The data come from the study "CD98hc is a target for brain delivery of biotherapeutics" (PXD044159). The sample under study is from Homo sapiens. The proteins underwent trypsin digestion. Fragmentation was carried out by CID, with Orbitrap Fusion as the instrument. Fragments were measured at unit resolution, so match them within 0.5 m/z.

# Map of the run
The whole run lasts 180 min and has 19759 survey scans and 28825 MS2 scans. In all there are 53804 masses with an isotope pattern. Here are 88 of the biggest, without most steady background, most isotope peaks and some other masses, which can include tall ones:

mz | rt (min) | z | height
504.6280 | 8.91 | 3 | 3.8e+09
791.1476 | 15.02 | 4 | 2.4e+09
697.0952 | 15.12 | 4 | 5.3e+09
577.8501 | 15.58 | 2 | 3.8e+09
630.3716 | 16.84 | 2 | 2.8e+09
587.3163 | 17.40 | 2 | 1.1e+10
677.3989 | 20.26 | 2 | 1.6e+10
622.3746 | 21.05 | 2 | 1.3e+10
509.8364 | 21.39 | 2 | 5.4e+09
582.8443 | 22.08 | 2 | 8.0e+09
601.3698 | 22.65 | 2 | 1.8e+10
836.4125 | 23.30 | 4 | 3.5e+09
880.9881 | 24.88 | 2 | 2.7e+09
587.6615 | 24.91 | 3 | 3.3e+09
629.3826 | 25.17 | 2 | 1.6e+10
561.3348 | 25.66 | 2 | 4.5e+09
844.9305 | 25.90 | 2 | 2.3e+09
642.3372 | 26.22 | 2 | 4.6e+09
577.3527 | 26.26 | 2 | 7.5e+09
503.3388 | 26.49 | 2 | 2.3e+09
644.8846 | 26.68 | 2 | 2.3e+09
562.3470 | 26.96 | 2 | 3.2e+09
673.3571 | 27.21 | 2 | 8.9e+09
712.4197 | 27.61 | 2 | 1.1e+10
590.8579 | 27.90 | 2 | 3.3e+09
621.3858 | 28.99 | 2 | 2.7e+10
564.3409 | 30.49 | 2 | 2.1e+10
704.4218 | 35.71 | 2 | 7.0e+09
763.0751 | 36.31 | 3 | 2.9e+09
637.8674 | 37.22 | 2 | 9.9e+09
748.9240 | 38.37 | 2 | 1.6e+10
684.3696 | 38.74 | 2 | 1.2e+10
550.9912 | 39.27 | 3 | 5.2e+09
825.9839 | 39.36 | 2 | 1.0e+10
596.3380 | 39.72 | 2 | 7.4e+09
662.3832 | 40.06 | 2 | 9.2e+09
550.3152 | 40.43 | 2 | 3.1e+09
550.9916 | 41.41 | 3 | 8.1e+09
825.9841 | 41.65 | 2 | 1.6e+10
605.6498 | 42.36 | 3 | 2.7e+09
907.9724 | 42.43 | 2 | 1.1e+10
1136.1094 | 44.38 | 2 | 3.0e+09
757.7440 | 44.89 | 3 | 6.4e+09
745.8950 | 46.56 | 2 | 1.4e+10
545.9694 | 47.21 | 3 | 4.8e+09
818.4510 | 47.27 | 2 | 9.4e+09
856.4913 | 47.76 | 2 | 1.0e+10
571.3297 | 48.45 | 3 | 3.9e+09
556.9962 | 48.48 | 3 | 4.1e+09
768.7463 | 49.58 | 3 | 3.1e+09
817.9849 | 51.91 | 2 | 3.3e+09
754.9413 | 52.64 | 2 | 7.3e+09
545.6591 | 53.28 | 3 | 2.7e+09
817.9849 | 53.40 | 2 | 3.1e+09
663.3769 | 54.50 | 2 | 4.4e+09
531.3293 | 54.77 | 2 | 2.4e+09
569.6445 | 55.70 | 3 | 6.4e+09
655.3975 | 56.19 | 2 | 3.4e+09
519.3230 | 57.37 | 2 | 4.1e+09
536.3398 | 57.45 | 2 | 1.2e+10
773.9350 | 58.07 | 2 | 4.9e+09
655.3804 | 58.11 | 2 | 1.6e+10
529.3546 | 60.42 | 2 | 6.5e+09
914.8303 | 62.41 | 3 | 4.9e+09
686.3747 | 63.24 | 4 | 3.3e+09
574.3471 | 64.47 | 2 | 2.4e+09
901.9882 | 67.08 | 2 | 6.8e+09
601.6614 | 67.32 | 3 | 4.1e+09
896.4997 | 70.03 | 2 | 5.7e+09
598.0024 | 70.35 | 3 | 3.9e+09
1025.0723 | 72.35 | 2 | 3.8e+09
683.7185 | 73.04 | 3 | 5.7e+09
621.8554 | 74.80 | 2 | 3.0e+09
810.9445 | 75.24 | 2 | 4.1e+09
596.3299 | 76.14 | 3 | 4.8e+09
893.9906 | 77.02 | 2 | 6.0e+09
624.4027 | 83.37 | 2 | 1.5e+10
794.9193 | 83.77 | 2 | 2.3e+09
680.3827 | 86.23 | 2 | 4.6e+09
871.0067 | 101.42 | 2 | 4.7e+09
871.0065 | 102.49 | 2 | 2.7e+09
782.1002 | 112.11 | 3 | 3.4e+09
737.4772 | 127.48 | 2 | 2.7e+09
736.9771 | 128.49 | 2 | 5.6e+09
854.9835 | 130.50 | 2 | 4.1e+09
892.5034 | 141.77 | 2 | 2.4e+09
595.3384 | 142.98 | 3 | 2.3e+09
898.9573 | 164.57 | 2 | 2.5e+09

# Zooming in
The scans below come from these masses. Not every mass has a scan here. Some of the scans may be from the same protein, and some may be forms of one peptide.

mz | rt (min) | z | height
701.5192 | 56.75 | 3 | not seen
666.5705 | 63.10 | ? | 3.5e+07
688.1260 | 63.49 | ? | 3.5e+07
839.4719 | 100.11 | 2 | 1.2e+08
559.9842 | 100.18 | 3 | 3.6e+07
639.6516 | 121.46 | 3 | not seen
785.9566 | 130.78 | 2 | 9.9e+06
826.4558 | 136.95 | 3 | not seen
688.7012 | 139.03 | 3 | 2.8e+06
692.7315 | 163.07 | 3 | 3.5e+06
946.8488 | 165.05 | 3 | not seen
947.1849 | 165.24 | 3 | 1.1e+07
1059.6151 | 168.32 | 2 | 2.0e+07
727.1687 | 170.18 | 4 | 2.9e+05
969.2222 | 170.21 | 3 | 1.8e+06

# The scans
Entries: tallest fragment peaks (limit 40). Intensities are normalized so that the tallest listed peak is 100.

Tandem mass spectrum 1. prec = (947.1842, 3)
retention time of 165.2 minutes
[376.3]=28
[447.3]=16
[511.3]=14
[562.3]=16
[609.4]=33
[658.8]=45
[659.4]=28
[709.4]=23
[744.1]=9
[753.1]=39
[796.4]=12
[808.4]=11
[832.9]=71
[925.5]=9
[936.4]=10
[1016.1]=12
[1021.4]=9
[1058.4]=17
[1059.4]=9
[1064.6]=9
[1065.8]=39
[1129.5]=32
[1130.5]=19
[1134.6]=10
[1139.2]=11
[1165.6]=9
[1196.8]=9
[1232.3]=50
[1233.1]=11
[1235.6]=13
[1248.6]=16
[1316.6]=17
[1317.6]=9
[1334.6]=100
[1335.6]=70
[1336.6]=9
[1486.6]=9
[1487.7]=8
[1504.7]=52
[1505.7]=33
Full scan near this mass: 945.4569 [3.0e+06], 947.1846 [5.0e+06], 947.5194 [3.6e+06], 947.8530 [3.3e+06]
Ion assignments:
376.3 → y1
447.3 → y2
562.3 → y3
709.4 → y4
808.4 → y5
936.4 → y6
1064.6 → y7
1165.6 → y8
1504.7 → y11
753.1 → y11++
1021.4 → b7
511.3 → b7++
1134.6 → b8
1235.6 → b9
1334.6 → b10
1016.1 → b16++
1065.8 → b17++
1139.2 → b18++
1196.8 → b19++
1232.3 → b20++
1316.6 → b10-H2O
658.8 → b10-H2O++
1317.6 → b10-H2O M+1
1335.6 → b10 M+1
1505.7 → y11 M+1
Potential peptides:
#1 [TMT6plex]-GSQ[Deamidated]QYRALTVPELTQQVFDAK[TMT6plex] isolated at M+1	45%
#2 [TMT6plex]-GSQQ[Deamidated]YRALTVPELTQQVFDAK[TMT6plex] isolated at M+1	45%
From: Tubulin beta chain (TUBB, P07437)

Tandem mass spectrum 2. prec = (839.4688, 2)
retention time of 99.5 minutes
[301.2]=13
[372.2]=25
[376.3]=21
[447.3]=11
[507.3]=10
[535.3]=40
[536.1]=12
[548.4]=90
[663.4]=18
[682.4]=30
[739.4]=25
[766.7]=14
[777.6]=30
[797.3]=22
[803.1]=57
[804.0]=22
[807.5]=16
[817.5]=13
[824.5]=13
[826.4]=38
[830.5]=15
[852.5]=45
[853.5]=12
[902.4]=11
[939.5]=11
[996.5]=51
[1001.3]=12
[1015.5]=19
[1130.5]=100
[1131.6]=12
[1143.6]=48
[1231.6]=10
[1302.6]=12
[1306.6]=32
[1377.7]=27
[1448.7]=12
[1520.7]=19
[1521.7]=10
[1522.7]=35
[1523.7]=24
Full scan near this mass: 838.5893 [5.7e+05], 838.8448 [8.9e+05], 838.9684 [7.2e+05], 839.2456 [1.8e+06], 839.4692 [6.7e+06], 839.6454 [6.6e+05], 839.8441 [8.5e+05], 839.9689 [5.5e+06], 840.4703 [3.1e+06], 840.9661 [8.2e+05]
Ion assignments:
376.3 → y1
447.3 → y2
548.4 → y3
663.4 → y4
826.4 → y5
939.5 → y6
996.5 → y7
1143.6 → y8
1306.6 → y9
1377.7 → y10
301.2 → b1
372.2 → b2
535.3 → b3
682.4 → b4
739.4 → b5
852.5 → b6
1015.5 → b7
1130.5 → b8
1231.6 → b9
1302.6 → b10
507.3 → a3
830.5 → prec-H2O++
853.5 → b6 M+1
1131.6 → b8 M+1
Potential peptides:
#1 [TMT6plex]-AAYFGIYDTAK[TMT6plex]	99%
From: ADP/ATP translocase 2 (SLC25A5, P05141)

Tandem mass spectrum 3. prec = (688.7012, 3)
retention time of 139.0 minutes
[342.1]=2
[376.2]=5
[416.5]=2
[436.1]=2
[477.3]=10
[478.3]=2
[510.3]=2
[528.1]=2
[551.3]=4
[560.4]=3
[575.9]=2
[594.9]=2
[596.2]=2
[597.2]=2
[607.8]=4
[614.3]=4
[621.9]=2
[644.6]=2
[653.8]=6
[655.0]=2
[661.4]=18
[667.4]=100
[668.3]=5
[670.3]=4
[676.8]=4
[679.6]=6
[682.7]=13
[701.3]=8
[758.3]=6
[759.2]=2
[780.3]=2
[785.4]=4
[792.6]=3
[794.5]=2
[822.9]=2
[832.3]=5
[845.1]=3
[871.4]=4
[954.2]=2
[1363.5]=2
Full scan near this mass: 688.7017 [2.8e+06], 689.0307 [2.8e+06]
Ion assignments:
376.2 → y1
477.3 → y2
614.3 → y3
701.3 → y4
832.3 → y5
416.5 → y5++
653.8 → y9++
758.3 → b5
871.4 → b6
560.4 → b8++
794.5 → b12++
845.1 → b13++
551.3 → b8-H2O++
607.8 → b9-H2O++
785.4 → b12-H2O++
478.3 → y2 M+1
759.2 → b5 M+1
Potential peptides:
#1 [TMT6plex]-DLANDIM[Oxidation]TLMSHTK[TMT6plex]	98%
From: AP-3 complex subunit delta-1 (AP3D1, O14617)

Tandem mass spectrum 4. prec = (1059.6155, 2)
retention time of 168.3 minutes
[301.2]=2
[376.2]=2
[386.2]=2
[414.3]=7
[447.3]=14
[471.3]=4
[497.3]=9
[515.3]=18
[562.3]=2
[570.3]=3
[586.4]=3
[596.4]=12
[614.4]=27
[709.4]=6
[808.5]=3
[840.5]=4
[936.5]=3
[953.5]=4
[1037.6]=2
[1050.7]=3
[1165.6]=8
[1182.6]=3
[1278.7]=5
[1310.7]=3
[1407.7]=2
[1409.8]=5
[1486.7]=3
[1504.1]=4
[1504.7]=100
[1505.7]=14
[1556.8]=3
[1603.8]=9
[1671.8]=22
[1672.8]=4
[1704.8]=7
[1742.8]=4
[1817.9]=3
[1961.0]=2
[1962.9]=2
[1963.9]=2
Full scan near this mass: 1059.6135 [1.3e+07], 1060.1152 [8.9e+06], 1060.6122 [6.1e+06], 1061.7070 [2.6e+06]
Ion assignments:
376.2 → y1
447.3 → y2
562.3 → y3
709.4 → y4
808.5 → y5
936.5 → y6
1278.7 → y9
1407.7 → y10
1504.7 → y11
1603.8 → y12
1704.8 → y13
1817.9 → y14
301.2 → b1
414.3 → b2
515.3 → b3
614.4 → b4
840.5 → b6
953.5 → b7
1182.6 → b9
1310.7 → b10
1409.8 → b11
1556.8 → b12
1671.8 → b13
1742.8 → b14
1486.7 → y11-H2O
497.3 → b3-H2O
596.4 → b4-H2O
1037.6 → b8-NH3
386.2 → a2
586.4 → a4
1050.7 → prec-H2O++
1505.7 → y11 M+1
1672.8 → b13 M+1
Potential peptides:
#1 [TMT6plex]-ALTVPELTQQVFDAK[TMT6plex]	99%
From: Tubulin beta chain (TUBB, P07437)

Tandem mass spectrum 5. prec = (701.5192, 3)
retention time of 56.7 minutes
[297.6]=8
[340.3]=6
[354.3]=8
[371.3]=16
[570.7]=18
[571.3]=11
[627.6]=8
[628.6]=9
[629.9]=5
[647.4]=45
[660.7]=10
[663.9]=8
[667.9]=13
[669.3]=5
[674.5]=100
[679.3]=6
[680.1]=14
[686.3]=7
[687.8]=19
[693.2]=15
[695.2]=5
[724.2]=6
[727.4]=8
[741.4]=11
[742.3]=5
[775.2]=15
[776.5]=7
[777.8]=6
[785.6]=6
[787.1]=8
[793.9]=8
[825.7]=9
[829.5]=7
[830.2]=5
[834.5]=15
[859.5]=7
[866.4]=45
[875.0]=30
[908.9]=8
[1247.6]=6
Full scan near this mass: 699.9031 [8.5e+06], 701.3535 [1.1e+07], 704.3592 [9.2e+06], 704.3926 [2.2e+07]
Ion assignments: no assignments
Potential peptides: not identified

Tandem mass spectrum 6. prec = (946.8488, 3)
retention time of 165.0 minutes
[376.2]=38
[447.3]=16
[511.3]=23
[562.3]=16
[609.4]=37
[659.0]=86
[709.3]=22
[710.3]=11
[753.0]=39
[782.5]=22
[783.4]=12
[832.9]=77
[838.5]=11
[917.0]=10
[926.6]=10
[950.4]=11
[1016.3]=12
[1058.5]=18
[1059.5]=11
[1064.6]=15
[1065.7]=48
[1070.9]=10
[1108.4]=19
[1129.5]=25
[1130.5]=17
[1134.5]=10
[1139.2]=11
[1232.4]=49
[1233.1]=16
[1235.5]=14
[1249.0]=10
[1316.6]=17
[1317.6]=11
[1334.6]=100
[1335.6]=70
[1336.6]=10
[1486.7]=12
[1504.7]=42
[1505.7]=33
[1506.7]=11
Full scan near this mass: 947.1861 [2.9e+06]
Relative to scan 4, this peptide measures about 720.31 Da heavier. Recurring here: that scan's y1, y2, y3, y4 and y11. Shifted by that mass: scan 4's b2 to 1134.5 (b8 here), b3 to 1235.5 (b9 here), b4 to 1334.6 (b10 here).
Ion assignments:
376.2 → y1
447.3 → y2
562.3 → y3
709.3 → y4
1064.6 → y7
1504.7 → y11
753.0 → y11++
1233.1 → y19++
950.4 → b6
511.3 → b7++
1134.5 → b8
1235.5 → b9
1334.6 → b10
1016.3 → b16++
1065.7 → b17++
1139.2 → b18++
1232.4 → b20++
659.0 → b10-H2O++
710.3 → y4 M+1
1335.6 → b10 M+1
1505.7 → y11 M+1
Potential peptides:
#1 [TMT6plex]-GSQQYR[Deamidated]ALTVPELTQQVFDAK[TMT6plex]	85%
From: Tubulin beta chain (TUBB, P07437)

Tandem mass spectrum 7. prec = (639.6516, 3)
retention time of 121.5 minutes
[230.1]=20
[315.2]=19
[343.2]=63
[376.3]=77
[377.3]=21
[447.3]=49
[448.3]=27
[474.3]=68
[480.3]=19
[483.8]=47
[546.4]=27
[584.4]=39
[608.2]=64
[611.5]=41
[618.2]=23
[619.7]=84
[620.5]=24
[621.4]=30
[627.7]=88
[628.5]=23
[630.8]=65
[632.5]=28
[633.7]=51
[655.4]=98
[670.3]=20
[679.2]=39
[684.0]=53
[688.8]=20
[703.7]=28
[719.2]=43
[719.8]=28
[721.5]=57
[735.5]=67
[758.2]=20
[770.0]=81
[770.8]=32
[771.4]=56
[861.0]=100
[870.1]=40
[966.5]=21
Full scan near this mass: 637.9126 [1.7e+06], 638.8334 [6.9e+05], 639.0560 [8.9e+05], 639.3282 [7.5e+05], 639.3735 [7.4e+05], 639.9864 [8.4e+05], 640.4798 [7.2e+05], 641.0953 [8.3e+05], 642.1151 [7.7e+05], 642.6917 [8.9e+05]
Ion assignments:
480.3 → y4
608.2 → y6
679.2 → y7
966.5 → b7
584.4 → b10++
619.7 → b11++
655.4 → b12++
684.0 → b13++
719.2 → b14++
770.0 → b15++
870.1 → b17++
861.0 → b17-H2O++
633.7 → prec-H2O+++
Potential peptides:
#1 [TMT6plex]-YFAGNLASGGAAGATSLC[Carbamidomethyl]	90%
From: ADP/ATP translocase 2 (SLC25A5, P05141) (or a close relative)

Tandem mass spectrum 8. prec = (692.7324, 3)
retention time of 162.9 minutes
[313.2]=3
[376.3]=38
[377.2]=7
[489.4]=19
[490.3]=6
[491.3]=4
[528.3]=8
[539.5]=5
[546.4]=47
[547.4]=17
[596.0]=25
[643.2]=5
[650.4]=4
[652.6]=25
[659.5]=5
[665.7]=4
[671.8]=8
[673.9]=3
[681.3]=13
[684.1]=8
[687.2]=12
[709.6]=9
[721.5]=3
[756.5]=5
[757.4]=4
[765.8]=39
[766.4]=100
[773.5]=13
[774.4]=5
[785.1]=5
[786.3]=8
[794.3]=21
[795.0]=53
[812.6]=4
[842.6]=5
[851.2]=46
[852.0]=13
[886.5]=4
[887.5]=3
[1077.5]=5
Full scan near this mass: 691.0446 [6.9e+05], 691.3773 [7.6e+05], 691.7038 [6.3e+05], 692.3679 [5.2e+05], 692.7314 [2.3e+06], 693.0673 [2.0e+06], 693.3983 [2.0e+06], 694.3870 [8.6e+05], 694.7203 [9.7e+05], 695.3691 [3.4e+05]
Ion assignments:
376.3 → y1
489.4 → y2
546.4 → y3
659.5 → y4
773.5 → y5
886.5 → y6
1077.5 → b8
539.5 → b8++
596.0 → b9++
652.6 → b10++
709.6 → b11++
765.8 → b12++
794.3 → b13++
851.2 → b14++
528.3 → y3-H2O
756.5 → y5-NH3
687.2 → prec-H2O+++
377.2 → y1 M+1
490.3 → y2 M+1
547.4 → y3 M+1
Potential peptides:
#1 [TMT6plex]-SAEQM[Oxidation]IGDIINLGLK[TMT6plex]	99%
From: Synemin (SYNM, O15061)

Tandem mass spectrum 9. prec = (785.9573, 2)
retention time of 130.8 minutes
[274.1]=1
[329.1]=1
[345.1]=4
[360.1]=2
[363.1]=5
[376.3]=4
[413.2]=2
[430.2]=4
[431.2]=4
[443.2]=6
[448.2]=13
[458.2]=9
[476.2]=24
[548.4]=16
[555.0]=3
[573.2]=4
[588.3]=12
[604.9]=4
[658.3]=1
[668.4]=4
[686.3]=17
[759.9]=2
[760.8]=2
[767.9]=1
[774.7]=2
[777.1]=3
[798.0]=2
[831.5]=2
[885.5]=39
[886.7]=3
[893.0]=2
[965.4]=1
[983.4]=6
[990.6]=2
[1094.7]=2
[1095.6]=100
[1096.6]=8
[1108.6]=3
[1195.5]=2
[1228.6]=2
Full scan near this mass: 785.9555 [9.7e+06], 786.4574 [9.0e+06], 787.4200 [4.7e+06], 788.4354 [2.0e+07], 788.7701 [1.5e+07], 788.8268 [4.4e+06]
Ion assignments:
376.3 → y1
588.3 → y3
885.5 → y6
443.2 → y6++
1095.6 → y8
548.4 → y8++
604.9 → y9++
363.1 → b4
476.2 → b5
573.2 → b6
686.3 → b7
983.4 → b10
1195.5 → b12
274.1 → b3-H2O
345.1 → b4-H2O
458.2 → b5-H2O
668.4 → b7-H2O
448.2 → a5
777.1 → prec-H2O++
1096.6 → y8 M+1
Potential peptides:
#1 FGSAIPIPSLPDK[TMT6plex]	99%
From: Sorting nexin-9 (SNX9, Q9Y5X1)

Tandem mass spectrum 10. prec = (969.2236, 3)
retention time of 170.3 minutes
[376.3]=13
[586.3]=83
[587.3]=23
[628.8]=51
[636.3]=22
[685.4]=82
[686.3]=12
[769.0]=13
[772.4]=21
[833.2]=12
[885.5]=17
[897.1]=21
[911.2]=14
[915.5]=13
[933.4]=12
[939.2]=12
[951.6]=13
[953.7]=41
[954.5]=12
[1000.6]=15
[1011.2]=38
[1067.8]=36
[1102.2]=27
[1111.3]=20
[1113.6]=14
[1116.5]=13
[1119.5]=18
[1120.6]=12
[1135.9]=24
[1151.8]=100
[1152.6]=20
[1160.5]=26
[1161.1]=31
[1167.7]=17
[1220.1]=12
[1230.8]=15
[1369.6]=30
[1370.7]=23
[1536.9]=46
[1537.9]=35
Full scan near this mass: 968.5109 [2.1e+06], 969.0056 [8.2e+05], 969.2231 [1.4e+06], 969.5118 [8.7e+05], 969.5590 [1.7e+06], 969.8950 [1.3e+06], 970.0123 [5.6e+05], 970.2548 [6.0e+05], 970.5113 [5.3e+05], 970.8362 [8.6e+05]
Ion assignments:
376.3 → y1
586.3 → y3
685.4 → y4
772.4 → y5
885.5 → y6
1000.6 → y7
1113.6 → y8
1536.9 → y12
769.0 → y12++
1135.9 → y19++
636.3 → b3
1119.5 → b8
628.8 → b9++
1369.6 → b10
833.2 → b13++
897.1 → b14++
953.7 → b15++
1011.2 → b16++
1067.8 → b17++
1111.3 → b18++
1160.5 → b19++
1102.2 → b18-H2O++
1151.8 → b19-H2O++
587.3 → y3 M+1
686.3 → y4 M+1
1120.6 → b8 M+1
1370.7 → b10 M+1
1537.9 → y12 M+1
Potential peptides:
#1 [TMT6plex]-YQDTPGVEHIPVVQIDLSVPLK[TMT6plex]	99%
From: AP-3 complex subunit delta-1 (AP3D1, O14617)

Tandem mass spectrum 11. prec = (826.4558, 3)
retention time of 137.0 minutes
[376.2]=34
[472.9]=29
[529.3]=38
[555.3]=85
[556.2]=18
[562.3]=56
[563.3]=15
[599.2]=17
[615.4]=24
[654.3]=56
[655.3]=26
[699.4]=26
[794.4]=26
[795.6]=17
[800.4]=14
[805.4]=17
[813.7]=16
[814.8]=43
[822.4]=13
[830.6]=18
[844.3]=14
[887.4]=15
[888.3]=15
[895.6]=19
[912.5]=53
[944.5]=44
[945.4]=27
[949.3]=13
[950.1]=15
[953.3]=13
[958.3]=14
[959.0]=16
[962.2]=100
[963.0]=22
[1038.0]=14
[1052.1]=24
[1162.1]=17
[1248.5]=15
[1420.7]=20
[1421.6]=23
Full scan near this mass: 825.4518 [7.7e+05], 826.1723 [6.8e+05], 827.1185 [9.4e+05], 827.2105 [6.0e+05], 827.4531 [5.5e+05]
Ion assignments:
376.2 → y1
562.3 → y2
699.4 → y3
800.4 → y4
887.4 → y5
944.5 → y6
472.9 → y6++
529.3 → y7++
615.4 → y9++
912.5 → y15++
962.2 → y16++
555.3 → b3
654.3 → b4
822.4 → b6
1248.5 → b10
1420.7 → b12
958.3 → b17++
830.6 → b15-H2O++
794.4 → a6
556.2 → b3 M+1
563.3 → y2 M+1
655.3 → b4 M+1
945.4 → y6 M+1
Potential peptides:
#1 [TMT6plex]-PLDVPAPSLEGDLGSTHWK[TMT6plex]	99%
From: Synemin (SYNM, O15061)

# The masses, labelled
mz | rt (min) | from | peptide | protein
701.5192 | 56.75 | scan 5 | unknown | -
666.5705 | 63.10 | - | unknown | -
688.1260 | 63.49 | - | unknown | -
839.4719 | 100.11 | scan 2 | [TMT6plex]-AAYFGIYDTAK[TMT6plex] | SLC25A5
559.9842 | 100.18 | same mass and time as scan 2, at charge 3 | [TMT6plex]-AAYFGIYDTAK[TMT6plex] | SLC25A5
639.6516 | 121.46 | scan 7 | [TMT6plex]-YFAGNLASGGAAGATSLC[Carbamidomethyl] | SLC25A5 (or a close relative)
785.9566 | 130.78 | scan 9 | FGSAIPIPSLPDK[TMT6plex] | SNX9
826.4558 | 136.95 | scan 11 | [TMT6plex]-PLDVPAPSLEGDLGSTHWK[TMT6plex] | SYNM
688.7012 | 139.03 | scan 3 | [TMT6plex]-DLANDIM[Oxidation]TLMSHTK[TMT6plex] | AP3D1
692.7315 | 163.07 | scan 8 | [TMT6plex]-SAEQM[Oxidation]IGDIINLGLK[TMT6plex] | SYNM
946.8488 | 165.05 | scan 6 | [TMT6plex]-GSQQYR[Deamidated]ALTVPELTQQVFDAK[TMT6plex] | TUBB
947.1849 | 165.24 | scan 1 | [TMT6plex]-GSQ[Deamidated]QYRALTVPELTQQVFDAK[TMT6plex] isolated at M+1 (uncertain) | TUBB
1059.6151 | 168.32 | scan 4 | [TMT6plex]-ALTVPELTQQVFDAK[TMT6plex] | TUBB
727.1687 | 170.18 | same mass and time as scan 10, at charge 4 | [TMT6plex]-YQDTPGVEHIPVVQIDLSVPLK[TMT6plex] | AP3D1
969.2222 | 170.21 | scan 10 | [TMT6plex]-YQDTPGVEHIPVVQIDLSVPLK[TMT6plex] | AP3D1

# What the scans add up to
- Scans 1, 4 and 6: 2 peptides of Tubulin beta chain (TUBB, P07437). These scans cover residues 277-297 of its 444 residues.
- Scans 2 and 7: 2 peptides of ADP/ATP translocase 2 (SLC25A5, P05141). These scans cover residues 112-129 and 189-199 of its 298 residues. 1 of the peptides could also come from a close relative.
- Scans 3 and 10: 2 peptides of AP-3 complex subunit delta-1 (AP3D1, O14617). These scans cover residues 146-159 and 693-714 of its 1153 residues.
- Scans 8 and 11: 2 peptides of Synemin (SYNM, O15061). These scans cover residues 721-735 and 890-908 of its 1565 residues.